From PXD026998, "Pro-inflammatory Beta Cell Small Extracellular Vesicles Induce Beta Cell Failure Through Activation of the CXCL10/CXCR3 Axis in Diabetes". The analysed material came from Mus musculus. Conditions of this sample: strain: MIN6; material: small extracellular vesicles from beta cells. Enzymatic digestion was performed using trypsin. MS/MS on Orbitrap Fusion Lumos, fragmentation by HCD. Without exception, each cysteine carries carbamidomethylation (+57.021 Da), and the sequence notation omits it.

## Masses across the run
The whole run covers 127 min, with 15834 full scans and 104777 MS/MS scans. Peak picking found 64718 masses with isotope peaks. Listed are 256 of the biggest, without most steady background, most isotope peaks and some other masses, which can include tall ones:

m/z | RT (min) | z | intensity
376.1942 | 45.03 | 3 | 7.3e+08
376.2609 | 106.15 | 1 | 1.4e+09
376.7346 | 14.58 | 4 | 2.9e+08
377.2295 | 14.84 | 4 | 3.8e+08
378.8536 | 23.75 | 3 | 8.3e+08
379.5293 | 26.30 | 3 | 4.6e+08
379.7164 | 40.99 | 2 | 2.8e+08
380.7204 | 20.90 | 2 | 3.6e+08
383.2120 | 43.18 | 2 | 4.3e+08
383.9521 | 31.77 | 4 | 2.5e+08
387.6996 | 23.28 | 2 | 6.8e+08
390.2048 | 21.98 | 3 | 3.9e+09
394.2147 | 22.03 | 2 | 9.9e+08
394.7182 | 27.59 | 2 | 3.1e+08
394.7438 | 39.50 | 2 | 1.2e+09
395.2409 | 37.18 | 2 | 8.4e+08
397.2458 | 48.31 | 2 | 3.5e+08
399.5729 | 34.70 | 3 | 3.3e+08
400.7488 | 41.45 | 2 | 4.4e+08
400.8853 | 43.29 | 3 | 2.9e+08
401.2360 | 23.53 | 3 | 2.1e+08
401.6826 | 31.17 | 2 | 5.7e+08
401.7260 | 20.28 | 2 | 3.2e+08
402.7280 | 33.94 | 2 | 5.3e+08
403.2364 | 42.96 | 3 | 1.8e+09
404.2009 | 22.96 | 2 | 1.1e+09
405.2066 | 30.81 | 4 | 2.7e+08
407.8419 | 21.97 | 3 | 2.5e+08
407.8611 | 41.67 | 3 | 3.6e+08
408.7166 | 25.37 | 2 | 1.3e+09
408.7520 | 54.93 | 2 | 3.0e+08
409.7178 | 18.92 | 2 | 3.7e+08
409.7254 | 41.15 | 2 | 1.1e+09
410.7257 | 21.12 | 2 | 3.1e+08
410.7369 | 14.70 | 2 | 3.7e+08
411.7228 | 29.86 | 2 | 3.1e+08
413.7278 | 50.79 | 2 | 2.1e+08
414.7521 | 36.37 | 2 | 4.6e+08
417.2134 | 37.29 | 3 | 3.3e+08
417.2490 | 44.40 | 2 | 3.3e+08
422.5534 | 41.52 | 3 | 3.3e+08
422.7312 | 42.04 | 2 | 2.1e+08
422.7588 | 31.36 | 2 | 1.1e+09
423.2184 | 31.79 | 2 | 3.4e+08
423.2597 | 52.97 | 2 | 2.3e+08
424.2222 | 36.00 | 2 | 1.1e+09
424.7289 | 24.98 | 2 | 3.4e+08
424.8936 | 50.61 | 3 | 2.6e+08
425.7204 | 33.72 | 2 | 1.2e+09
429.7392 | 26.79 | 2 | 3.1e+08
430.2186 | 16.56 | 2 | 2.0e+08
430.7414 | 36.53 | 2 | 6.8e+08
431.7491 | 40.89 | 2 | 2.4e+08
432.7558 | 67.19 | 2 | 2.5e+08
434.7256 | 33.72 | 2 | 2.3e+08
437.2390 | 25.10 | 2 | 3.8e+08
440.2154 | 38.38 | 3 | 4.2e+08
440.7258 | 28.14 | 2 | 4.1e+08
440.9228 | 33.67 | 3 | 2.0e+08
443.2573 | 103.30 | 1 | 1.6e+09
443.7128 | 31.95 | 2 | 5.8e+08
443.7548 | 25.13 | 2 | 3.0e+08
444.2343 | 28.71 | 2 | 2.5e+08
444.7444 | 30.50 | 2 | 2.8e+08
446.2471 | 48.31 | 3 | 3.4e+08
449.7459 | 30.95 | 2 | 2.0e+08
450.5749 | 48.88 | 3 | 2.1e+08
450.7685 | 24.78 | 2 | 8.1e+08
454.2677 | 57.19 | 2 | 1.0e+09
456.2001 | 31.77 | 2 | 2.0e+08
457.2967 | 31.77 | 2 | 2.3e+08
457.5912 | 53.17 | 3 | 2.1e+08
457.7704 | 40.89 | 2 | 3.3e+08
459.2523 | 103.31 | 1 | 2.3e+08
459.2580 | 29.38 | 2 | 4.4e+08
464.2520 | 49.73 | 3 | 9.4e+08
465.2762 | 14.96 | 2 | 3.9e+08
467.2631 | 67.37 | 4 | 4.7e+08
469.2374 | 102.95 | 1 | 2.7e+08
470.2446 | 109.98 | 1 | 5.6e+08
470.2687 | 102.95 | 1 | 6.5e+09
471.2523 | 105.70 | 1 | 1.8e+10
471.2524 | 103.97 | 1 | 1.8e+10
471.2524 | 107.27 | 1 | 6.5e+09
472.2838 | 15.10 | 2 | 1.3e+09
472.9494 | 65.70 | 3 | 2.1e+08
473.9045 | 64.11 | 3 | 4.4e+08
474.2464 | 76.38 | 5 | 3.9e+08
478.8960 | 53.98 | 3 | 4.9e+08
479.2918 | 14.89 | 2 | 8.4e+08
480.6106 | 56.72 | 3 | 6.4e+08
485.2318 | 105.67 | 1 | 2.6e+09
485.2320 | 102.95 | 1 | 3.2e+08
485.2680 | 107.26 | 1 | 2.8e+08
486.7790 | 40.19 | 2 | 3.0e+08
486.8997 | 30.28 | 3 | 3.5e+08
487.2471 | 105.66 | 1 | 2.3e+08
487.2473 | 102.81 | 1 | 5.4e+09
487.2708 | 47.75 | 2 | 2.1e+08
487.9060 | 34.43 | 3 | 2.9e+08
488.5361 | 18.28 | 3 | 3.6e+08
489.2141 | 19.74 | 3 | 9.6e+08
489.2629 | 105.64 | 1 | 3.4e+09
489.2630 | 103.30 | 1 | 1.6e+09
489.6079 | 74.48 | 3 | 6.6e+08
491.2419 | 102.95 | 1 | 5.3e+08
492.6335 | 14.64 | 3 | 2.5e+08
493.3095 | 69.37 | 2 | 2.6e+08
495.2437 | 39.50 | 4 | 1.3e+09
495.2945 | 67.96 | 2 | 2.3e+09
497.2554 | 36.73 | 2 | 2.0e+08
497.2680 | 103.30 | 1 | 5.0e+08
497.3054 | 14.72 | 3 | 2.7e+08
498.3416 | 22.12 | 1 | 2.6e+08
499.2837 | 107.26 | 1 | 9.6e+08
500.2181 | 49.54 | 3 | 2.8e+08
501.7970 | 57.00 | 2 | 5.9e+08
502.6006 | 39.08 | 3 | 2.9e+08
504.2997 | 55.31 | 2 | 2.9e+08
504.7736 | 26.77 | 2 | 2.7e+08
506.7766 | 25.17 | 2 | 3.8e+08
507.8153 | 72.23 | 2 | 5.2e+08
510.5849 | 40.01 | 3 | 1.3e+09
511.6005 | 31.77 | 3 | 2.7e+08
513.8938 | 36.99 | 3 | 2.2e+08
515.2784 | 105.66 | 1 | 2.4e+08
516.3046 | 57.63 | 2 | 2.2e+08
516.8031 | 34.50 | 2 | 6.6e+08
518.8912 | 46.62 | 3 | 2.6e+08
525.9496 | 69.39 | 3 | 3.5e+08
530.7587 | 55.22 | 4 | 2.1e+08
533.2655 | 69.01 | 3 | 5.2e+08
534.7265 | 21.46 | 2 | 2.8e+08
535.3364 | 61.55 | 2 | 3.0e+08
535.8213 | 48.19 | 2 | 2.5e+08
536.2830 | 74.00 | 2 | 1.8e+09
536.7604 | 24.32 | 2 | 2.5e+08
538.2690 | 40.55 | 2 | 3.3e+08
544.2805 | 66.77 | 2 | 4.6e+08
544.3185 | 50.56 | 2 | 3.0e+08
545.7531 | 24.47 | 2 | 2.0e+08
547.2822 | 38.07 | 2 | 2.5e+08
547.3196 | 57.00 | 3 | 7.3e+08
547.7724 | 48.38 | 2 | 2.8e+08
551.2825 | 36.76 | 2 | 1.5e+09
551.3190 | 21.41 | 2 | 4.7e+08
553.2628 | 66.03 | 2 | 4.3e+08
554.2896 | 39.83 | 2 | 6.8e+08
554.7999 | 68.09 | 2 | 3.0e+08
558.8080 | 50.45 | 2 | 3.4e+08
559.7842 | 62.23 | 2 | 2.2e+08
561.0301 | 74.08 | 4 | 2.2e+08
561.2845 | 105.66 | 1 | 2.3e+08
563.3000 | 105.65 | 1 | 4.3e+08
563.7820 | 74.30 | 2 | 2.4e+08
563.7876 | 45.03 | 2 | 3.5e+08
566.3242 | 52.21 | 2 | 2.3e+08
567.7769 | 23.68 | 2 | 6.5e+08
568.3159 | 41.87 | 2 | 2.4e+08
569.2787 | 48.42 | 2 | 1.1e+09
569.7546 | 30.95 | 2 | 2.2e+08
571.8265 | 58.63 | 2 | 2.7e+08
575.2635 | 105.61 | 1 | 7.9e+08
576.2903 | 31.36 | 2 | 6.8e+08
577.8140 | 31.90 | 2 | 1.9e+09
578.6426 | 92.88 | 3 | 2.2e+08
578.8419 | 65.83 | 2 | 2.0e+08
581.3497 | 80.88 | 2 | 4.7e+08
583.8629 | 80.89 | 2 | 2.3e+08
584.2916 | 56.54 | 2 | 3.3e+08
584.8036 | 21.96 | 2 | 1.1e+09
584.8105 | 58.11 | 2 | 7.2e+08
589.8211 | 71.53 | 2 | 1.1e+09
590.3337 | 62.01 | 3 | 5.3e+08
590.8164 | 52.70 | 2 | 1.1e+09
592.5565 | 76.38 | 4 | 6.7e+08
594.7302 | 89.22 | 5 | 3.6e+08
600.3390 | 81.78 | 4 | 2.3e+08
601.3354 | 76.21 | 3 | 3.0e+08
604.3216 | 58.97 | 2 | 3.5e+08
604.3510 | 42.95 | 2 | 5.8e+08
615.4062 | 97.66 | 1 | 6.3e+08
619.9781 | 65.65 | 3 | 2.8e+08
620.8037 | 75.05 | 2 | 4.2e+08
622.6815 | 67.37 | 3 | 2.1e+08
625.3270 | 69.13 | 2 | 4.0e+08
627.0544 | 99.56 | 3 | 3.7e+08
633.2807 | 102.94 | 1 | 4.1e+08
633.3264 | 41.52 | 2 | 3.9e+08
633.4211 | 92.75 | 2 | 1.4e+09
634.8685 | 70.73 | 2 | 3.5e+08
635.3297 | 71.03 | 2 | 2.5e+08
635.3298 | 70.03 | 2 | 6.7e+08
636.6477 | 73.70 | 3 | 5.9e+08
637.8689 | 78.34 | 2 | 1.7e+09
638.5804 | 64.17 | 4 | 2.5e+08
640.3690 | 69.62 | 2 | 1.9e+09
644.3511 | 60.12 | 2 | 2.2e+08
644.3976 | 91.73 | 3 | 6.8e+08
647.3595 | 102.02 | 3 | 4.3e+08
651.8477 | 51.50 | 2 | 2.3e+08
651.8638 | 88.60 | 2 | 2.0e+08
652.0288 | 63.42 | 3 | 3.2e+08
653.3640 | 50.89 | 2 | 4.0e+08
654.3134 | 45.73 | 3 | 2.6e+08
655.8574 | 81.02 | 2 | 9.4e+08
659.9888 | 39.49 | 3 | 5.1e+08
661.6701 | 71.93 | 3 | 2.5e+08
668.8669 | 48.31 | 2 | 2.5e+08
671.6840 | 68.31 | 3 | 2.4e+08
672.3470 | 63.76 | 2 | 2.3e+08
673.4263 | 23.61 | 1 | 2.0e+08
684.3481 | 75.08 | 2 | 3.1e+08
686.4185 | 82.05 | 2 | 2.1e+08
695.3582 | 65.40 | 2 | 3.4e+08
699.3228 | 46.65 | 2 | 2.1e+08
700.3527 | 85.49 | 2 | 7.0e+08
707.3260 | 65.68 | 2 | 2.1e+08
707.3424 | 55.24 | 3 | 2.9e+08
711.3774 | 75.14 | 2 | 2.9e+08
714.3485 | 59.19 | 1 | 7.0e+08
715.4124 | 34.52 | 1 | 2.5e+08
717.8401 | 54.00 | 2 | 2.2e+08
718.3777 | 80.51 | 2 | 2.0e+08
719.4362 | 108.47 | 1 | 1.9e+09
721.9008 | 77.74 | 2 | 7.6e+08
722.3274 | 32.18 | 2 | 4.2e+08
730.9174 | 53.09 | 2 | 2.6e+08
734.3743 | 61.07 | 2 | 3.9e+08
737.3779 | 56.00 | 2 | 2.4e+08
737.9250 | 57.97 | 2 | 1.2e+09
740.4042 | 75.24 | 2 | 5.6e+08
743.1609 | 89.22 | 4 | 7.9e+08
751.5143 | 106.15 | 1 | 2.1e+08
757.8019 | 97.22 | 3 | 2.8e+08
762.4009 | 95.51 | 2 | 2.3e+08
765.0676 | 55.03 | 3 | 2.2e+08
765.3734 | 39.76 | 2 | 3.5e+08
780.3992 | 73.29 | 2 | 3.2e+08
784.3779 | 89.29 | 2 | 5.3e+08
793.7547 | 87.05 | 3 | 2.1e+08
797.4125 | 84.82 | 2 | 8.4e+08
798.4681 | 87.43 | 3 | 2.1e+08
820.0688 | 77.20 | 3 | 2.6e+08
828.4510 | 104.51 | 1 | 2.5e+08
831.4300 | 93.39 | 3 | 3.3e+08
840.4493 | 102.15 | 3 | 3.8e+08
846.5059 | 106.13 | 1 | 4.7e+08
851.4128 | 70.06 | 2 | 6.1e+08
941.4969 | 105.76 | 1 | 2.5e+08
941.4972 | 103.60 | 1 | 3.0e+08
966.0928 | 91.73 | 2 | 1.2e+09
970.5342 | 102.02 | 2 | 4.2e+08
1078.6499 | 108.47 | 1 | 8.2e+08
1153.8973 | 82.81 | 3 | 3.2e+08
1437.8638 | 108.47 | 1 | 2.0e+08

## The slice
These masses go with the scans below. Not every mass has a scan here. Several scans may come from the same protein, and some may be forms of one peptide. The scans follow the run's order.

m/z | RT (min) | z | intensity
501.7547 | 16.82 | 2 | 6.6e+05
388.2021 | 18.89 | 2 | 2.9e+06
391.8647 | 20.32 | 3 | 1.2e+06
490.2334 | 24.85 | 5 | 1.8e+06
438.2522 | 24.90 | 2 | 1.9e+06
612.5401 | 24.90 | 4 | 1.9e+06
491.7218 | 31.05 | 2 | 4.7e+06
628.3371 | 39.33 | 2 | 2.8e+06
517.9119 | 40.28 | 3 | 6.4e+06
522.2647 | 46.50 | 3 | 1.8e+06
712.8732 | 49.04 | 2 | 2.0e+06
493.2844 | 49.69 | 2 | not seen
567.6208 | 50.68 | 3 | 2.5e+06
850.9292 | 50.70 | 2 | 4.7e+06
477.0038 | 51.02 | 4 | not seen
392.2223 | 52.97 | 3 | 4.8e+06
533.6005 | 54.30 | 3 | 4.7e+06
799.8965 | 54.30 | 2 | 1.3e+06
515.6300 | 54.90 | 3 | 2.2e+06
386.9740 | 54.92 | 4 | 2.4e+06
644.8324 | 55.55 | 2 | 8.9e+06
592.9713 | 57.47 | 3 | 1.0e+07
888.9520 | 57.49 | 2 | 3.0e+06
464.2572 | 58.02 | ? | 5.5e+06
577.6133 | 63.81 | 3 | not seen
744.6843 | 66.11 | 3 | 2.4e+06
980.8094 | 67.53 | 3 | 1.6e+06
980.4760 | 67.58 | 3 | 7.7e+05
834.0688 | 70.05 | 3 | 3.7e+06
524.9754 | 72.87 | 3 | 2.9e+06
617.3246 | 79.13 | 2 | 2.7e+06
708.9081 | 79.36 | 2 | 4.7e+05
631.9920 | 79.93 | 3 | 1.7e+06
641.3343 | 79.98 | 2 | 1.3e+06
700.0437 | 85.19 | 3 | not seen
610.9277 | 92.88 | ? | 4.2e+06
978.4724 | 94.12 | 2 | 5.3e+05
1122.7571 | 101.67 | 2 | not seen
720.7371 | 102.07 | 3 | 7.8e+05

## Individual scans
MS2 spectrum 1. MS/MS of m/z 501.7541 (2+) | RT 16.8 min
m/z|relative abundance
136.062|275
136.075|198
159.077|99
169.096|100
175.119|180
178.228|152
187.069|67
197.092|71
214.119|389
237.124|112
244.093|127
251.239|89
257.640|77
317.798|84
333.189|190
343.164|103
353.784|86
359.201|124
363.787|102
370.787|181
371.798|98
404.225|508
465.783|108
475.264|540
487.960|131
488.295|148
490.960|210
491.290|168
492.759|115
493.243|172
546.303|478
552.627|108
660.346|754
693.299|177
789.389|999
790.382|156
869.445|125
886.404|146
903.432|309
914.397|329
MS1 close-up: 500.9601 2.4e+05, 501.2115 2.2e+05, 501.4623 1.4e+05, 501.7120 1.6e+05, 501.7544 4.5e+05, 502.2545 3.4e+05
Possible identities:
  VNENAAAGTR (prob. 0.99)
What each peak is:
y8+	789.389
y7+	660.346
y5+	475.264
y4+	404.225
y6+	546.303
b2+	214.119
y9+	903.432
y3+	333.189
y1+	175.119
prec-NH3++	493.243
y9-NH3+	886.404
internal NE	244.093
b3+	343.164
internal GT	159.077
b2-NH3+	197.092

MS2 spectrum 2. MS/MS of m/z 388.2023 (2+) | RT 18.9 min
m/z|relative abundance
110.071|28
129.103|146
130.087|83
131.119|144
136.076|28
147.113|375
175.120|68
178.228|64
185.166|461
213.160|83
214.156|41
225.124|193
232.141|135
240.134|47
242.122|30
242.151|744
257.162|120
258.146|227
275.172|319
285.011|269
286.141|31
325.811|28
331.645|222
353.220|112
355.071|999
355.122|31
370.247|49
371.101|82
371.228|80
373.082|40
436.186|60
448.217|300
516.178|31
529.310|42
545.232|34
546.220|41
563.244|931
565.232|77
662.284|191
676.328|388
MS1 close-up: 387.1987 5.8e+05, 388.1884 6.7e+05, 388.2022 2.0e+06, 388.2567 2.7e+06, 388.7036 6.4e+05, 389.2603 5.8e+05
Possible identities:
  VLDSEGR (prob. 0.99)
What each peak is:
y5+	563.244
a2+	185.166
y6+	676.328
y4+	448.217
y2+	232.141
b2+	213.160
y1+	175.120
y5-NH3+	546.220
y5-H2O+	545.232

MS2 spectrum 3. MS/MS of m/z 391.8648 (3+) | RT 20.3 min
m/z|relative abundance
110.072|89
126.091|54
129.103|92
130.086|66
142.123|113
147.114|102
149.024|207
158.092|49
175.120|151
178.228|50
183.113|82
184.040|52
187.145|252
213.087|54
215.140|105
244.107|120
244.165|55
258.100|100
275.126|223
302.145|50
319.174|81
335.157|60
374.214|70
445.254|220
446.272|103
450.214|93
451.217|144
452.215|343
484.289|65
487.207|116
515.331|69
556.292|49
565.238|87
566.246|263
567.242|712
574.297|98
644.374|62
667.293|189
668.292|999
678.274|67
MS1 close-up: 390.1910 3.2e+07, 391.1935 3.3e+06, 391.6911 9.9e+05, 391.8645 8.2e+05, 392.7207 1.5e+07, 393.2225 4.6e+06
Possible identities:
  HHPDLEAQAR (prob. 0.99)
What each peak is:
b2+	275.126
y4+	445.254
y1+	175.120
b4++	244.107
b4+	487.207
y5+	574.297
imm. H	110.072
y3+	374.214
y5-H2O+	556.292
y1-NH3+	158.092

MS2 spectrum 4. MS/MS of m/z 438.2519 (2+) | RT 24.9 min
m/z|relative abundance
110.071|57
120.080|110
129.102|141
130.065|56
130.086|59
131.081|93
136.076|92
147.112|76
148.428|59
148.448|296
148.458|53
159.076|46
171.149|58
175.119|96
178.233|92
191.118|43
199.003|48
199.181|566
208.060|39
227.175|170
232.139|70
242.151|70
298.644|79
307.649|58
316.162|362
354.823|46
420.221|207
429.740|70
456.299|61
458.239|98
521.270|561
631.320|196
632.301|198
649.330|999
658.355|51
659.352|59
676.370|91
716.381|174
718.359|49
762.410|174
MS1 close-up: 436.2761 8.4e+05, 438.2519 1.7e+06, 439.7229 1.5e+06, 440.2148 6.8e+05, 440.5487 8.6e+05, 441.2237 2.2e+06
Possible identities:
  LLQTSTGR (prob. 0.98)
What each peak is:
y6+	649.330
a2+	199.181
y5+	521.270
y3-NH3+	316.162
y4+	420.221
y6-NH3+	632.301
y6-H2O+	631.320
y7+	762.410
b2+	227.175
y1+	175.119
internal TG-CO	131.081
internal LQ	242.151
prec-NH3++	429.740
y2+	232.139
internal TG	159.076

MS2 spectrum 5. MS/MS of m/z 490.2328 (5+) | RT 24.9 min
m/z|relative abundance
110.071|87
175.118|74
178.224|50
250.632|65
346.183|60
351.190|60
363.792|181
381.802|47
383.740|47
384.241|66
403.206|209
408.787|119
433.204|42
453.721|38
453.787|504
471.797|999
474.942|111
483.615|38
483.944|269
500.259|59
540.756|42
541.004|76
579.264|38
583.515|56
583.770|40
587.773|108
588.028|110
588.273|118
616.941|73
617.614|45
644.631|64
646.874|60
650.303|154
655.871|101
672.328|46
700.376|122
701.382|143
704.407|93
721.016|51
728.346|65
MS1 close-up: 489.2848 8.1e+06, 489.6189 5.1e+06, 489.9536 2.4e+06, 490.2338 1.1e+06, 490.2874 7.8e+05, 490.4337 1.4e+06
Possible identities:
  VSTHDQELGHLNNHHNGGPGGGGR (prob. 0.90)
What each peak is:
y5+	403.206
imm. H	110.071
y1+	175.118
y6++	250.632
y9+	728.346
y4+	346.183
y6+	500.259
y14++	672.328
y10++	433.204

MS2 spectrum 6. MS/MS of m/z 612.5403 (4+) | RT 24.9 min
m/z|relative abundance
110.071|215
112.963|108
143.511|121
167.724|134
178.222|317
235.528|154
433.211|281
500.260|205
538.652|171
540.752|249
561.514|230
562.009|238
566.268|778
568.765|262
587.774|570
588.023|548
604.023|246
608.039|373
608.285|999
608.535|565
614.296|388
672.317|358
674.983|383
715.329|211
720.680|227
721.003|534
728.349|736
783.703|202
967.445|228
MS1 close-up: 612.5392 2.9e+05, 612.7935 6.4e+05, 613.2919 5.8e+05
The same neutral mass as scan 5, at another charge and at about the same time. Shared peaks include that scan's y6+, y9+, y10++ and y14++.
Possible identities:
  VSTHDQELGHLNNHHNGGPGGGGR (prob. 0.90)
What each peak is:
prec-NH3++++	608.285
y9+	728.349
y23++++	587.774
prec-NH3++++ isotope	608.535
y23++++ isotope	588.023
y8+	614.296
y20+++	674.983
prec-H2O++++	608.039
y14++	672.317
y10++	433.211
y21++++	540.752
b9+	967.445
y21+++	720.680
imm. H	110.071
y6+	500.260

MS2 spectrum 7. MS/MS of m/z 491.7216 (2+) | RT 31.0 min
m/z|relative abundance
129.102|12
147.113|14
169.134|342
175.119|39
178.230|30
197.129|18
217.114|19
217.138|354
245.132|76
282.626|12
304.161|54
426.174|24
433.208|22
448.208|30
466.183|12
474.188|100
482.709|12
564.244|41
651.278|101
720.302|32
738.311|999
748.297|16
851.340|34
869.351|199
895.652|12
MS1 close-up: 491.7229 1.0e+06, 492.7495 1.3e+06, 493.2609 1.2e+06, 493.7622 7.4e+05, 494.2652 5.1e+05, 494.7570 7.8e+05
Possible identities:
  LMSSMEER (prob. 0.99)
What each peak is:
y6+	738.311
a2+	217.138
y7+	869.351
y5+	651.278
b2+	245.132
y2+	304.161
y4+	564.244
y1+	175.119
y7-H2O+	851.340
y6-H2O+	720.302
y7-H2O++	426.174
y3+	433.208
y4++	282.626

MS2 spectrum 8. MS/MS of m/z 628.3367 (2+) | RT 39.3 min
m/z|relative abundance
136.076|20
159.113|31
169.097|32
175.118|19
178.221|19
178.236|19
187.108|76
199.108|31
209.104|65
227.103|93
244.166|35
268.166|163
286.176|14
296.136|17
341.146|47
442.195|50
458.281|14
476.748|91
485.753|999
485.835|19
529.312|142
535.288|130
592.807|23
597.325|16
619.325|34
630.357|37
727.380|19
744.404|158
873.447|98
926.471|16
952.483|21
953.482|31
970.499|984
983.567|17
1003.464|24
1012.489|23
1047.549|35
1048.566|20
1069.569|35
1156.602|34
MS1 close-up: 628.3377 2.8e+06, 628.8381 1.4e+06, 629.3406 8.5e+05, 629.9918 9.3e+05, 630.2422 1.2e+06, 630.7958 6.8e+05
Possible identities:
  VSVPENTPVGTR (prob. 0.99)
What each peak is:
y9++	485.753
y9+	970.499
b3-H2O+	268.166
y7+	744.404
y5+	529.312
y10++	535.288
y8+	873.447
internal PE	227.103
y9-H2O++	476.748
b2+	187.108
internal PENT	442.195
internal PEN	341.146
y6+	630.357
y10+	1069.569
y11+	1156.602
b2-H2O+	169.097
internal TP	199.108
a2+	159.113
y9-H2O+	952.483
y7-NH3+	727.380
y1+	175.118
b3+	286.176

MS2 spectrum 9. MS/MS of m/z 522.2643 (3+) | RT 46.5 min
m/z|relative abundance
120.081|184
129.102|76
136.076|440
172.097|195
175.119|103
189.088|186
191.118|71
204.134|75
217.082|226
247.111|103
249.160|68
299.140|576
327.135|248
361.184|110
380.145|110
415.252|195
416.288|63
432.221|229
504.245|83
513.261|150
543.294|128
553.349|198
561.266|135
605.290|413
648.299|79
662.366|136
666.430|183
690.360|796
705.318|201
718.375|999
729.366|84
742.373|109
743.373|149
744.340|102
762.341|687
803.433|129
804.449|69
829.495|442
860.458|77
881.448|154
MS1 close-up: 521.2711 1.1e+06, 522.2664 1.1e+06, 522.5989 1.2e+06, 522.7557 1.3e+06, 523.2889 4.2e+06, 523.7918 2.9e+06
Possible identities:
  RLEGSFLGGSEAGER (prob. 0.99)
What each peak is:
b6+	690.360
y8+	762.341
y4+	432.221
y7+	705.318
imm. F	120.081
a6+	662.366
y5+	561.266
b7+	803.433
b5+	543.294
y3+	361.184
y1+	175.119
y8-H2O+	744.340
y6+	648.299
b8+	860.458
b3-H2O++	191.118

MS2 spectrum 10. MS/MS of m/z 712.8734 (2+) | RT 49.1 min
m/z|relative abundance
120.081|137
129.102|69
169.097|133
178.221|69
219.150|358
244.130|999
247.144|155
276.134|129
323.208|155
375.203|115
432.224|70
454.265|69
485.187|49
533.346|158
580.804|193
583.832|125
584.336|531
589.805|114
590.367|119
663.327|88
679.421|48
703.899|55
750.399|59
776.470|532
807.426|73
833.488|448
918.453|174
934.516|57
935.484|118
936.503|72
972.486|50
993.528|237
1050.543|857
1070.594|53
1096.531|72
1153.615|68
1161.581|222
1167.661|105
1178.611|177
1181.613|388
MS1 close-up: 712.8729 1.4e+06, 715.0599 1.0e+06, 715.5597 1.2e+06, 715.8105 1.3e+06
Possible identities:
  VFQGCGPPKPLPAG (prob. 0.99)
What each peak is:
y3+	244.130
y11+	1050.543
y8+	776.470
y9+	833.488
b11+	1181.613
a2+	219.150
y10+	993.528
y12-NH3+	1161.581
y12+	1178.611
internal PPKPL	533.346
b2+	247.144
internal PPK	323.208
imm. F	120.081
internal PA	169.097
internal FQ	276.134
b3+	375.203
y12++	589.805
b4+	432.224
y5+	454.265
a11+	1153.615
y7+	679.421

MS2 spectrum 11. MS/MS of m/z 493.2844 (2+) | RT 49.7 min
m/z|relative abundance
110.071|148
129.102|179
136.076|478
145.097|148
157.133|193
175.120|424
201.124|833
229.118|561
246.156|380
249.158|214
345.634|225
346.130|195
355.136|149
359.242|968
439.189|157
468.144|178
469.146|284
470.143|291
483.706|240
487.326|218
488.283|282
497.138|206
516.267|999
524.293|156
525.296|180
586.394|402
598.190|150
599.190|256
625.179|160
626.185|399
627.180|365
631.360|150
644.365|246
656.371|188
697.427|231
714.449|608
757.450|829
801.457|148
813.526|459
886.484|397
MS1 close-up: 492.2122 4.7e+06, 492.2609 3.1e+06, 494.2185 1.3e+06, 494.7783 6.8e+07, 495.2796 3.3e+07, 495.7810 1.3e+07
Possible identities:
  VELKPGETL (prob. 0.98)
What each peak is:
y5+	516.267
a2+	201.124
y7+	757.450
b2+	229.118
y8+	886.484
y6+	644.365

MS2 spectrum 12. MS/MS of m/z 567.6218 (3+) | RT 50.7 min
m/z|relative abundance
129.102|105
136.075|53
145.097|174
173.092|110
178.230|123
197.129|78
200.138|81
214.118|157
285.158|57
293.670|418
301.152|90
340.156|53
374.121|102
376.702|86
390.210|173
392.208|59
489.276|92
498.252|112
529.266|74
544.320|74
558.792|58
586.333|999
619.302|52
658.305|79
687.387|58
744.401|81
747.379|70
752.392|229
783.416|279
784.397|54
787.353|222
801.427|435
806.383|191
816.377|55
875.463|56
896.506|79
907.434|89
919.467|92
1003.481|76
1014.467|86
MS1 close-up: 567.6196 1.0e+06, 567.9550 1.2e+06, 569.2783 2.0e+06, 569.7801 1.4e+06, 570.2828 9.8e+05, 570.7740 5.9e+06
Possible identities:
  TAQLDEELGGTPVQSR (prob. 0.99)
What each peak is:
y5+	586.333
y8+	801.427
y5++	293.670
y8-H2O+	783.416
b7+	787.353
a2+	145.097
y3+	390.210
b2+	173.092
internal DEE	374.121
y4+	489.276
b3+	301.152
b10+	1014.467
y7+	744.401
b6+	658.305
y9-H2O+	896.506
internal PV	197.129
b5+	529.266
y8-H2O++	392.208
y6+	687.387
y5-NH3++	285.158
y8-NH3+	784.397

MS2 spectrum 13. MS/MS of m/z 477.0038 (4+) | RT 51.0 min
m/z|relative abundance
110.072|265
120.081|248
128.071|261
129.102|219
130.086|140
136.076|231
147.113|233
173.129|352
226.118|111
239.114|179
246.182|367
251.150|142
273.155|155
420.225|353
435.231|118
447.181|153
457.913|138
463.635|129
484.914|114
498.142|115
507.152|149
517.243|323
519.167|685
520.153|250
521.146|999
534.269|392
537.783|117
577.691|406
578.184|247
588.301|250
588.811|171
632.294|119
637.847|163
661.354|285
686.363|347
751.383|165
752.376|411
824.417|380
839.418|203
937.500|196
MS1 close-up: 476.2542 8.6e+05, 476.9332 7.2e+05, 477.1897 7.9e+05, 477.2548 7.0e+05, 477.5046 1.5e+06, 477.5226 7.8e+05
Possible identities:
  KGSFNPVTHIYTAQDVK (prob. 0.99)
What each peak is:
b5+	534.269
y7+	824.417
y2+	246.182
b4+	420.225
y12++	686.363
b5-NH3+	517.243
y6+	661.354
imm. H	110.072
y10++	588.301
imm. F	120.081
y1+	147.113
imm. Y	136.076
y1-H2O+	129.102
y8+	937.500
internal TH	239.114
y11++	637.847
b3+	273.155
internal HI	251.150
y1-NH3+	130.086
y12+++	457.913
y9++	537.783

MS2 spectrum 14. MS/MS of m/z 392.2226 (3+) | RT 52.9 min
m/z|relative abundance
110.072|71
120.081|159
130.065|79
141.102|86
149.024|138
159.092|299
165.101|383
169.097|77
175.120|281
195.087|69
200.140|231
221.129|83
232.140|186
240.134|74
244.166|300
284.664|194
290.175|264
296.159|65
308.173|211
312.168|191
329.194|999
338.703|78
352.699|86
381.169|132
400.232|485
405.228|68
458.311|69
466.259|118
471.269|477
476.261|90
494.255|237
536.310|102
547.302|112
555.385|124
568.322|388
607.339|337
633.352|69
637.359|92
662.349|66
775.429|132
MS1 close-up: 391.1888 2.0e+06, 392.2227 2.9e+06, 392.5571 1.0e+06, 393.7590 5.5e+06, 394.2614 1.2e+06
Possible identities:
  LGHWLPAAPGR (prob. 0.99)
What each peak is:
y3+	329.194
y4+	400.232
y5+	471.269
y6+	568.322
y3++	165.101
b5+	607.339
imm. W	159.092
y1+	175.120
b4+	494.255
b3+	308.173
y6++	284.664
y3-NH3+	312.168
y2+	232.140
internal GHW	381.169
b7+	775.429
a4+	466.259
internal PA-CO	141.102
b6++	352.699
internal PA	169.097
internal PAA	240.134
imm. H	110.072
internal GH	195.087

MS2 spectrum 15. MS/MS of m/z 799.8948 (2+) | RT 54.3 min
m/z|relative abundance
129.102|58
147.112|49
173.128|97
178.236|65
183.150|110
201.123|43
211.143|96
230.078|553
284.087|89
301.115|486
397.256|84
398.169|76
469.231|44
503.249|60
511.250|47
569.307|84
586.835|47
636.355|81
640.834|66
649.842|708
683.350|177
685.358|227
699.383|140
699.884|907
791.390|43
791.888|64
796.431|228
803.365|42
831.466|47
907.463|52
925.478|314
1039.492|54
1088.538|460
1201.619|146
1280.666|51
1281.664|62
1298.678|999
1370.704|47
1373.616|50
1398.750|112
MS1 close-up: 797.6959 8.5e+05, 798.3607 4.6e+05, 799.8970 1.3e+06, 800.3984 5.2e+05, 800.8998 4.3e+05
Possible identities:
  NDAPLYEINGDHLK (prob. 0.99)
What each peak is:
y11+	1298.678
y11++	649.842
b2+	230.078
b3+	301.115
y9+	1088.538
y8+	925.478
y7+	796.431
y12++	685.358
y6+	683.350
y10+	1201.619
internal PL-CO	183.150
internal PL	211.143
b3-NH3+	284.087
y3+	397.256
y5+	569.307
b4+	398.169
y11-H2O++	640.834
prec-NH3++ isotope	791.888
y11-NH3+	1281.664
internal PLYE	503.249
y1-H2O+	129.102
y8-H2O+	907.463
y11-H2O+	1280.666
y1+	147.112
b5+	511.250
prec-NH3++	791.390
b7+	803.365

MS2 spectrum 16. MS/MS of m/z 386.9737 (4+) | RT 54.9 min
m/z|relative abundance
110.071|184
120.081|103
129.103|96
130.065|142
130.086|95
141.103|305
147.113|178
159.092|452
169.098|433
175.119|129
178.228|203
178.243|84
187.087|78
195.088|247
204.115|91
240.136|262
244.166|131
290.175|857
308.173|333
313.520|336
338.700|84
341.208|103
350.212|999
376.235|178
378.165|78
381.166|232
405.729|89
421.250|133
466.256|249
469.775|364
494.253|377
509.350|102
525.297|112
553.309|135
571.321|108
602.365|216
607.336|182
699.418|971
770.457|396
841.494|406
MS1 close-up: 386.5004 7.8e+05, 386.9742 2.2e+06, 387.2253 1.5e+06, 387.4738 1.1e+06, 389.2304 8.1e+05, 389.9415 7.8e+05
Compared with scan 14, this peptide measures about 370.22 Da heavier. Recurring here: that scan's b3+, b4+ and b5+. Shifted by that mass, divided by the ion's charge: that scan's y2+ to 602.365 (y5+ here), y3+ to 699.418 (y6+ here), y3++ to 350.212 (y6++ here), y4+ to 770.457 (y7+ here), y5+ to 841.494 (y8+ here).
Possible identities:
  LGHWLPAAPGRLEK (prob. 0.99)
What each peak is:
y6++	350.212
y6+	699.418
imm. W	159.092
internal PA	169.098
y8+	841.494
y7+	770.457
b4+	494.253
y9++	469.775
y9+++	313.520
b3+	308.173
internal PA-CO	141.103
internal PAA	240.136
a4+	466.256
internal GH	195.088
internal GHW	381.166
y5+	602.365
imm. H	110.071
b5+	607.336
y1+	147.113
internal PGRLE	553.309
y8++	421.250
y6-H2O++	341.208
y1-H2O+	129.103
y1-NH3+	130.086

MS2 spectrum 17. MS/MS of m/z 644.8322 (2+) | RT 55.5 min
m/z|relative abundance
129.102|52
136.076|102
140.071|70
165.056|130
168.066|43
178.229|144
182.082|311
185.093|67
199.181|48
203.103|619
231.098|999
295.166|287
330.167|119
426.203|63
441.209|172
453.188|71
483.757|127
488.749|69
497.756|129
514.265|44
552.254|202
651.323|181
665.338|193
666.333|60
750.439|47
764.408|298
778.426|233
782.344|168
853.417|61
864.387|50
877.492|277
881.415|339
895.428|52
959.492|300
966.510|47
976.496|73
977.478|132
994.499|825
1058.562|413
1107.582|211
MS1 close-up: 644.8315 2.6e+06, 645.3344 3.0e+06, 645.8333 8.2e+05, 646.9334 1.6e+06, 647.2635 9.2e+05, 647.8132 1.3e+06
Possible identities:
  TEVSNNHVLIY (prob. 0.99)
What each peak is:
b2+	231.098
b9+	994.499
a2+	203.103
y9+	1058.562
b8+	881.415
y1+	182.082
y8+	959.492
y2+	295.166
b10+	1107.582
b8++	441.209
b7+	782.344
b9-NH3+	977.478
b9++	497.756
b3+	330.167
imm. Y	136.076
b9-H2O+	976.496
internal SNNH	453.188
b9-H2O++	488.749
a8+	853.417
b8-NH3+	864.387
a9+	966.510

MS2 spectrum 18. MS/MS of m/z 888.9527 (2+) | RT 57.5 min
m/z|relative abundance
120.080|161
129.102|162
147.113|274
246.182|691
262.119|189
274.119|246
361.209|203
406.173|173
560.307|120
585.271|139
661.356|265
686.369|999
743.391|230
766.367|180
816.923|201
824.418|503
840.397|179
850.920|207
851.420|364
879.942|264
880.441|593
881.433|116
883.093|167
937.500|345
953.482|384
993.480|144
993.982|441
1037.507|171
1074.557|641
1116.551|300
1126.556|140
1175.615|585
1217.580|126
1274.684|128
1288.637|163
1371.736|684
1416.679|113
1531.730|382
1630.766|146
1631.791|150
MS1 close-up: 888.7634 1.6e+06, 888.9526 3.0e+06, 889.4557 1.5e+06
Compared with scan 13, this peptide measures about 128.10 Da lighter. Shared peaks include that scan's y1+, y2+, y6+, y7+, y8+ and y12++. Shifted by that mass: that scan's b5+ to 406.173 (b4+ here).
Possible identities:
  GSFNPVTHIYTAQDVK (prob. 0.99)
What each peak is:
y12++	686.369
y2+	246.182
y12+	1371.736
y9+	1074.557
prec-NH3++	880.441
y10+	1175.615
y7+	824.418
b9+	953.482
b14+	1531.730
y8+	937.500
b10+	1116.551
y1+	147.113
y6+	661.356
prec-H2O++	879.942
b3-H2O+	274.119
y13++	743.391
y3+	361.209
y14++	816.923
internal FN	262.119
b14++	766.367
b8+	840.397
b4+	406.173
b12+	1288.637
y1-H2O+	129.102
imm. F	120.080
b15+	1630.766
b6-NH3+	585.271
y11+	1274.684
b11+	1217.580
y5+	560.307
b13+	1416.679

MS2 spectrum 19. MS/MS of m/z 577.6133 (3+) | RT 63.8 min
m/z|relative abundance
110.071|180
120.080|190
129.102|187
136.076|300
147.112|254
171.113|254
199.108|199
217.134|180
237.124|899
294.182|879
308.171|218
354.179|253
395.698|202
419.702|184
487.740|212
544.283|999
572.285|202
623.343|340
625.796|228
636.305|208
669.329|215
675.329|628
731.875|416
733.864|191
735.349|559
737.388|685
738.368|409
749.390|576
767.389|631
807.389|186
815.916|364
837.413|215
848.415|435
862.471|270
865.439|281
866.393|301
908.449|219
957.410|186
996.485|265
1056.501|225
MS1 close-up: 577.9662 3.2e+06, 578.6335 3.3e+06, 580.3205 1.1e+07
Possible identities:
  TYGHLYMQNSELFK (prob. 0.99)
What each peak is:
a2+	237.124
y2+	294.182
y6+	737.388
b6+	735.349
y7-NH3+	848.415
y5+	623.343
b7+	866.393
imm. Y	136.076
y7+	865.439
y8+	996.485
y1+	147.112
internal GHL	308.171
b5+	572.285
y12++	733.864
imm. F	120.080
y1-H2O+	129.102
imm. H	110.071

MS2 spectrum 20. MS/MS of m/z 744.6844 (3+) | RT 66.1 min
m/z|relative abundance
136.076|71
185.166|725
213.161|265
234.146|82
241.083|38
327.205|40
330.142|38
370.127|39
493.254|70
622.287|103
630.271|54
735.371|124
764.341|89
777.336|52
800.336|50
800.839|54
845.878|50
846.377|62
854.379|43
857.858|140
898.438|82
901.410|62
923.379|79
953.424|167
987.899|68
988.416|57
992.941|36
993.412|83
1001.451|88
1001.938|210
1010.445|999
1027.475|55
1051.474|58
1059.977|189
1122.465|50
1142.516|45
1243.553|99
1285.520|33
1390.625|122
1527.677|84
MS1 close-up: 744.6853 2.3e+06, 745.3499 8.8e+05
Possible identities:
  LVNSQYHFTDEYLECVSK (prob. 0.99)
What each peak is:
y16++	1010.445
a2+	185.166
b2+	213.161
y16-NH3++	1001.938
y17++	1059.977
y15++	953.424
y6+	735.371
y11+	1390.625
y5+	622.287
y10+	1243.553
y12++	764.341
y16-H2O++	1001.451
y12+	1527.677
y7+	898.438
y2+	234.146
imm. Y	136.076
y13++ isotope	846.377
y17-NH3++	1051.474
y8+	1027.475
y13++	845.878
y9+	1142.516
b3+	327.205
internal NSQ	330.142

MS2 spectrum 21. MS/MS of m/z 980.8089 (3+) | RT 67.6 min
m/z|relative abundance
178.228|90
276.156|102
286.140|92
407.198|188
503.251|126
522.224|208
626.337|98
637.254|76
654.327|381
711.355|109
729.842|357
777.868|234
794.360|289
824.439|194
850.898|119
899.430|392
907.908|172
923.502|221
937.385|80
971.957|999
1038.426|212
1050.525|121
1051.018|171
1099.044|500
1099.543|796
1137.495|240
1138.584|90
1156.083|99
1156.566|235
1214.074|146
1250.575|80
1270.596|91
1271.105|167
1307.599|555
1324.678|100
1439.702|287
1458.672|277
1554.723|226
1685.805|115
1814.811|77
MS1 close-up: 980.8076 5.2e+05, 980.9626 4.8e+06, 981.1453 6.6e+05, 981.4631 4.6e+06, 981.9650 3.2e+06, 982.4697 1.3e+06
Possible identities:
  VADINDNPPTFSRPFYSTSISENNPR isolated at M+2 (prob. 0.40)
  VADINDN(deam)PPTFSRPFYSTSISENNPR isolated at M+1 (prob. 0.15)
The extra dalton could be deamidation or an isotope peak.
What each peak is for the first candidate:
y19++ isotope	1099.543
y19++	1099.044
y8-NH3+	899.430
y18++ isotope	1051.018
y22++ isotope	1271.105
y18++	1050.525
b3+	286.140
y22++	1270.596
y11-NH3+	1250.575

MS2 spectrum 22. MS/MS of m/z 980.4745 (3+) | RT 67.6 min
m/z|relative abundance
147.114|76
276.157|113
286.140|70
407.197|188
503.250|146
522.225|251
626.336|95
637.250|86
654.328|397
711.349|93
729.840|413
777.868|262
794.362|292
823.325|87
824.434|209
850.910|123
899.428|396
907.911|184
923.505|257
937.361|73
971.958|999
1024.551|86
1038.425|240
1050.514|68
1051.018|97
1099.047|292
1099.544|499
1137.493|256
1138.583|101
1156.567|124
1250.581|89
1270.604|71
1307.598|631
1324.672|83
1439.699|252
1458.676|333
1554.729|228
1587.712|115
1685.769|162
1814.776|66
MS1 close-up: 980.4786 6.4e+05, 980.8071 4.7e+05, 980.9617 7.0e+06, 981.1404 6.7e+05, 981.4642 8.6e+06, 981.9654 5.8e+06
Possible identities:
  VADINDNPPTFSRPFYSTSISENNPR isolated at M+1 (prob. 0.60)
What each peak is:
y19++ isotope	1099.544
y8-NH3+	899.428
y19++	1099.047
y18++ isotope	1051.018
y11-NH3+	1250.581
y22++	1270.604
b3+	286.140
y18++	1050.514

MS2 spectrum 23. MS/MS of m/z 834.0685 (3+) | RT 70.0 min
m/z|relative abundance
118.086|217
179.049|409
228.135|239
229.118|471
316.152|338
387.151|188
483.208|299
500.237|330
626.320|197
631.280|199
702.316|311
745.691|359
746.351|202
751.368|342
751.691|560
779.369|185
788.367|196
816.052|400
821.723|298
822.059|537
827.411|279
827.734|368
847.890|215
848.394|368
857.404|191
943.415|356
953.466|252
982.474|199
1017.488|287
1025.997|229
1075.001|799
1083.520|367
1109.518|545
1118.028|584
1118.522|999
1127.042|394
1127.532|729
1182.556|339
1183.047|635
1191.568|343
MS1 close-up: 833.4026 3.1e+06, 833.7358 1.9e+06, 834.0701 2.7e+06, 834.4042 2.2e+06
Possible identities: no reliable match

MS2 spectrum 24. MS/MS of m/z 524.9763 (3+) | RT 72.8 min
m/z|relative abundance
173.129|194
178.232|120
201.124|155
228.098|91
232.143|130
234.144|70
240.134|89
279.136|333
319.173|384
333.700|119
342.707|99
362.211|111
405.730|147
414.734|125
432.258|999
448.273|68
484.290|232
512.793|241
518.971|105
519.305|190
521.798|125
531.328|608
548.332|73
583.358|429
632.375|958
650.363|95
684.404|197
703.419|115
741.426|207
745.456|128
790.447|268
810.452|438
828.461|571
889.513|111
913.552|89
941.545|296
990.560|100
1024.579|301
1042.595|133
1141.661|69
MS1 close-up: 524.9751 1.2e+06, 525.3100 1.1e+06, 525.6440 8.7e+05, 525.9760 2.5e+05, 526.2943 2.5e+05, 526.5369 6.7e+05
Possible identities:
  RLDVVTGSLTVLSGR (prob. 0.99)
What each peak is:
y4+	432.258
y6+	632.375
y5+	531.328
b8+	828.461
b8-H2O+	810.452
b5+	583.358
y3+	319.173
b10-H2O+	1024.579
b9+	941.545
b10-H2O++	512.793
b4+	484.290
b7+	741.426
b6+	684.404
internal VT-CO	173.129
prec-NH3+++	519.305
internal VT	201.124
b8-H2O++	405.730
b10+	1042.595
y2+	232.143
y7+	745.456
b10++	521.798
b8++	414.734
b6-H2O++	333.700
y9+	889.513
b7-H2O++	362.211
prec-H2O+++	518.971
y10+	990.560
b6++	342.707
a9+	913.552
b11+	1141.661

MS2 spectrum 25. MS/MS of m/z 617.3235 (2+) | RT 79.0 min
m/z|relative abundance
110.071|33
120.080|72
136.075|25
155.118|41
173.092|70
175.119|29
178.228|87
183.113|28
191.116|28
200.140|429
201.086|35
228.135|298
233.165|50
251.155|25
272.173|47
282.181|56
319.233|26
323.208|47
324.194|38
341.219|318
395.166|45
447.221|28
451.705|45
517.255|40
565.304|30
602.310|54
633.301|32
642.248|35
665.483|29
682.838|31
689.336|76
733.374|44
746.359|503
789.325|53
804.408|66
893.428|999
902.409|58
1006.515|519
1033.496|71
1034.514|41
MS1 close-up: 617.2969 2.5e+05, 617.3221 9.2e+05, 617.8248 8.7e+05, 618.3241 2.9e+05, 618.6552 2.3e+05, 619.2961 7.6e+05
Possible identities:
  NLLFGSGSWPR (prob. 0.99)
What each peak is:
y8+	893.428
y9+	1006.515
y7+	746.359
a2+	200.140
b3+	341.219
b2+	228.135
y6+	689.336
imm. F	120.080
y5+	602.310
y2+	272.173
b3-H2O+	323.208
b3-NH3+	324.194
y1+	175.119
y8++	447.221

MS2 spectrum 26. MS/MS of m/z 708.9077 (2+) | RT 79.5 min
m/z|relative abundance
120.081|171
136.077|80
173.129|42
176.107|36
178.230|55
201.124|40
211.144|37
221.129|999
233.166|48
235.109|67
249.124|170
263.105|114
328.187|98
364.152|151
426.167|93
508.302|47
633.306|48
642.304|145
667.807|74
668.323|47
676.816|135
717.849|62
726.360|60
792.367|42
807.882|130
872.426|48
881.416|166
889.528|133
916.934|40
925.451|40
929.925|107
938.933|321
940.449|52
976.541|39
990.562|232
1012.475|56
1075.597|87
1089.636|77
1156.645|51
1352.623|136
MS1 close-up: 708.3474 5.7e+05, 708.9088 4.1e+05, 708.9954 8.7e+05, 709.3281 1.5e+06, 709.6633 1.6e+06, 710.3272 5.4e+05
Possible identities:
  LDVVTGSLTVLSGR (prob. 0.60)
What each peak is:
y10+	990.562
b3+	328.187
y11+	1089.636
a2+	201.124

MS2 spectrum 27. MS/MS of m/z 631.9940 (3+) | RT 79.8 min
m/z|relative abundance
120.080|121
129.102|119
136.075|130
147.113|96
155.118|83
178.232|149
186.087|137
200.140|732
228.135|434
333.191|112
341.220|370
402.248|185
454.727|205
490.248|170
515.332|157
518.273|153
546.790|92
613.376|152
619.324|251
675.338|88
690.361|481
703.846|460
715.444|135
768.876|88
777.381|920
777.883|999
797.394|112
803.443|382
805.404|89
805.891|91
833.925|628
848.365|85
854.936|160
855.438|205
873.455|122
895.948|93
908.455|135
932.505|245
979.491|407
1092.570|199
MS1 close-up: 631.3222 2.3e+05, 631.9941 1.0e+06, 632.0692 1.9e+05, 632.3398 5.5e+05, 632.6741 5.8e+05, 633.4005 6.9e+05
Compared with scan 25, the neutral mass is about 660.33 Da heavier. Recurring here: scan 25's b2+ and b3+. Moved by the same mass, divided by the ion's charge: that scan's y2+ to 932.505 (y8+ here), y8++ to 777.381 (y14++ here).
Possible identities:
  NLLFGSGSWPRPSFSNK (prob. 0.90)
What each peak is:
y14++ isotope	777.883
y14++	777.381
a2+	200.140
y15++	833.925
y13++	703.846
b2+	228.135
b3+	341.220
y8+	932.505
imm. F	120.080
y1-H2O+	129.102
y1+	147.113
y12++	675.338
y14-NH3++	768.876
Another precursor seems to contribute: QHVVSVEEALLATGQWK, charge 3, m/z 632.34; its peaks: y2+ 333.191, y4+ 518.273, y5+ 619.324, y6+ 690.361, y7+ 803.443, b8+ 908.455, b9+ 979.491, b10+ 1092.570

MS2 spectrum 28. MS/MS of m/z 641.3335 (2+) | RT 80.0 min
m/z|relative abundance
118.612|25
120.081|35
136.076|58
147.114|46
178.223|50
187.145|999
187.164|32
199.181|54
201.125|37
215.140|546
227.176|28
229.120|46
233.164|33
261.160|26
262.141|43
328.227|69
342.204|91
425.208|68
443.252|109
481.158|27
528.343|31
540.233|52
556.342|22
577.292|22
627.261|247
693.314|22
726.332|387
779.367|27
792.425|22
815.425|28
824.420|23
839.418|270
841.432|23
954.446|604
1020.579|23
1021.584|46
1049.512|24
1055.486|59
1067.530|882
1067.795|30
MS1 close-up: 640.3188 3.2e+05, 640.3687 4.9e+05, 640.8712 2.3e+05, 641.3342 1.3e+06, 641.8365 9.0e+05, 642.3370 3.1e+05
Possible identities:
  TLLDIVSDYDK (prob. 0.99)
What each peak is:
a2+	187.145
y9+	1067.530
y8+	954.446
b2+	215.140
y6+	726.332
y7+	839.418
y5+	627.261
b4+	443.252
internal LLD	342.204
b3+	328.227
y3+	425.208
imm. Y	136.076
internal LL-CO	199.181
y4+	540.233
y1+	147.114
internal LD	229.120
y2+	262.141
internal LD-CO	201.125
a5+	528.343
internal LL	227.176
internal SDYD	481.158
y9-H2O+	1049.512
b5+	556.342

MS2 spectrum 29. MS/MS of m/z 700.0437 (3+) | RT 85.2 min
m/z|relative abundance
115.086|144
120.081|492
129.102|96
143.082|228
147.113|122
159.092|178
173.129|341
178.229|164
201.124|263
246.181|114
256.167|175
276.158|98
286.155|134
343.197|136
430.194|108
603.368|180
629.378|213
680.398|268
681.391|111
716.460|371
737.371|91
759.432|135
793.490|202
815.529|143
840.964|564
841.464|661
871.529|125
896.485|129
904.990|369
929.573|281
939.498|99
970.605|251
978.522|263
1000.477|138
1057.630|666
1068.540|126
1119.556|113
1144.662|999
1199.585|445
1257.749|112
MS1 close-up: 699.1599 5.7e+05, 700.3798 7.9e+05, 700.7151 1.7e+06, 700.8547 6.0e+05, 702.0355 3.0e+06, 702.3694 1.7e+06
Possible identities:
  AAFQYRPPSTWLTAYVVK (prob. 0.99)
What each peak is:
y14++ isotope	841.464
y14++	840.964
imm. F	120.081
y15++	904.990
y3++	173.129
y6+	680.398
y16++	978.522
b2+	143.082
y7+	793.490
imm. W	159.092
a2+	115.086
y13++	759.432
y15-NH3++	896.485
y1+	147.113
y2+	246.181
b10+	1119.556
y1-H2O+	129.102
b6+	737.371

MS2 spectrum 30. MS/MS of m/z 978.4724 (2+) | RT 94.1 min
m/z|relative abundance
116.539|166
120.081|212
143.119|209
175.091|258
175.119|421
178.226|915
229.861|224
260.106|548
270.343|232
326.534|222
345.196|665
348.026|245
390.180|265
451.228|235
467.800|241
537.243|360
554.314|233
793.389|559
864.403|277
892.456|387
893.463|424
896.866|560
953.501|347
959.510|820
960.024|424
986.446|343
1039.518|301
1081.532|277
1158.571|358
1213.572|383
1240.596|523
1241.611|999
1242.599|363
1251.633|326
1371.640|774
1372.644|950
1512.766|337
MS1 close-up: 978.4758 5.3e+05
Possible identities: unidentified

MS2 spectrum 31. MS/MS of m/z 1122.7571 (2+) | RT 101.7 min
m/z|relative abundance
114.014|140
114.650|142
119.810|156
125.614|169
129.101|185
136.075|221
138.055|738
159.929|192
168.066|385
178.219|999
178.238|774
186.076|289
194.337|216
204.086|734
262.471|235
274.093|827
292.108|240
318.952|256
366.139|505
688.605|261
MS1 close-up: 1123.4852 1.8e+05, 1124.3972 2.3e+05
Possible identities: unassigned

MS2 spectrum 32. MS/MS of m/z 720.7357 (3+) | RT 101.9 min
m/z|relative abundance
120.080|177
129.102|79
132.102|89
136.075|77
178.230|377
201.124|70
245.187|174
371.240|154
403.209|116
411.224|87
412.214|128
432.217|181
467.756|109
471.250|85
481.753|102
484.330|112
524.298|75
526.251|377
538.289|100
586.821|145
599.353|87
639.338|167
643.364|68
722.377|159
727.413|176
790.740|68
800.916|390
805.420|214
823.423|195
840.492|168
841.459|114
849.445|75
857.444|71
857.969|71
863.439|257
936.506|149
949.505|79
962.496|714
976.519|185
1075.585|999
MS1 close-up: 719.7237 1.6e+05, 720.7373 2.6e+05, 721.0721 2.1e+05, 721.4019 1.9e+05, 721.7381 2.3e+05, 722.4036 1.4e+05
Possible identities:
  VPTAHLEDVLPLAEDITTIL (prob. 0.90)
What each peak is:
b10+	1075.585
b9+	962.496
b15++	800.916
internal PLAED	526.251
b8+	863.439
b8++	432.217
y2+	245.187
internal PLAEDI	639.338
b11++	586.821
b9++	481.753
b10++	538.289
y1+	132.102
internal PLAE	411.224
b18-H2O++	949.505
b12++	643.364

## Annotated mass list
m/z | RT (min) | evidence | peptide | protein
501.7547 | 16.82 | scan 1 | VNENAAAGTR | Pcdhga5
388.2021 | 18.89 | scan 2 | VLDSEGR | Emilin1 (or a close relative)
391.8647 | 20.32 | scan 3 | HHPDLEAQAR | Vgf
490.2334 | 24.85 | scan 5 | VSTHDQELGHLNNHHNGGPGGGGR | Emilin1
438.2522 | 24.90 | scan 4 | LLQTSTGR | Pcdhga5
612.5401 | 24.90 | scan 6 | VSTHDQELGHLNNHHNGGPGGGGR | Emilin1
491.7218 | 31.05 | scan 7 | LMSSMEER | Emilin1
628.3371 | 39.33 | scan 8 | VSVPENTPVGTR | Pcdhga5
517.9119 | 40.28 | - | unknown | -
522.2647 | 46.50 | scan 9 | RLEGSFLGGSEAGER | Vgf
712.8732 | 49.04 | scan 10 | VFQGCGPPKPLPAG | Gpc4
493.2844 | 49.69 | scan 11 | VELKPGETL | -
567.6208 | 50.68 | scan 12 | TAQLDEELGGTPVQSR | -
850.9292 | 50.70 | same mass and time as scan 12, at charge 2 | TAQLDEELGGTPVQSR | -
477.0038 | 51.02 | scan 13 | KGSFNPVTHIYTAQDVK | Hexa
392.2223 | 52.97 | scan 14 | LGHWLPAAPGR | Emilin1
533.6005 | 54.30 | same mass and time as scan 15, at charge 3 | NDAPLYEINGDHLK | Gpc4
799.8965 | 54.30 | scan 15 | NDAPLYEINGDHLK | Gpc4
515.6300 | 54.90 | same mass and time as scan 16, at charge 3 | LGHWLPAAPGRLEK | Emilin1
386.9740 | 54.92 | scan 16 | LGHWLPAAPGRLEK | Emilin1
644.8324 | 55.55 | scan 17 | TEVSNNHVLIY | -
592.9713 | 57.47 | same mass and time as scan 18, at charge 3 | GSFNPVTHIYTAQDVK | Hexa
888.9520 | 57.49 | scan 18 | GSFNPVTHIYTAQDVK | Hexa
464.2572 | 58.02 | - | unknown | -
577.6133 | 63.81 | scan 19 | TYGHLYMQNSELFK | Gpc4
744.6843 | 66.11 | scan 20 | LVNSQYHFTDEYLECVSK | Gpc4
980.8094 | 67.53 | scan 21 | VADINDNPPTFSRPFYSTSISENNPR isolated at M+2 (only a guess) | Pcdhga5, if the peptide is right
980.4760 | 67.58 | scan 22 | VADINDNPPTFSRPFYSTSISENNPR isolated at M+1 (uncertain) | Pcdhga5, if the peptide is right
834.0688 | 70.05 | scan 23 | unknown | -
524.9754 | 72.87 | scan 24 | RLDVVTGSLTVLSGR | Emilin1
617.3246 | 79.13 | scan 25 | NLLFGSGSWPR | Hexa
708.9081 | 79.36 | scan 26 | LDVVTGSLTVLSGR (uncertain) | Emilin1, if the peptide is right
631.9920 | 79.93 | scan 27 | NLLFGSGSWPRPSFSNK | Hexa
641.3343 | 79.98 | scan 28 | TLLDIVSDYDK | Hexa
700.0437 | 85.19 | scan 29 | AAFQYRPPSTWLTAYVVK | -
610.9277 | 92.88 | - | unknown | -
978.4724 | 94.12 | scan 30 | unknown | -
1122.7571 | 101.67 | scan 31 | unknown | -
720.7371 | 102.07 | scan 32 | VPTAHLEDVLPLAEDITTIL | -

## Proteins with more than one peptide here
- Scans 1, 4 and 8: 3 peptides of Protocadherin gamma A5 (Pcdhga5, Q91XY3). These scans cover residues 142-151, 249-260 and 724-731 of its 932 residues. Scans 21 and 22 may belong here too.
- Scans 2, 5, 6, 7, 14, 16 and 24: 6 peptides of EMILIN-1 (Emilin1, Q99K41). These scans cover residues 253-276, 330-337, 369-383, 436-449 and 505-511 of its 1017 residues. 1 of the peptides could also come from a close relative. Scan 26 may belong here too.
- Scans 3 and 9: 2 peptides of Neurosecretory protein VGF (Vgf, Q0VGU4). These scans cover residues 284-298 and 577-586 of its 617 residues.
- Scans 10, 15, 19 and 20: 4 peptides of Glypican-4 (Gpc4, P51655). These scans cover residues 45-58, 127-140, 175-192 and 337-350 of its 557 residues.
- Scans 13, 18, 25, 27 and 28: 5 peptides of Beta-hexosaminidase subunit alpha (Hexa, P29416). These scans cover residues 70-86, 224-240 and 357-367 of its 528 residues.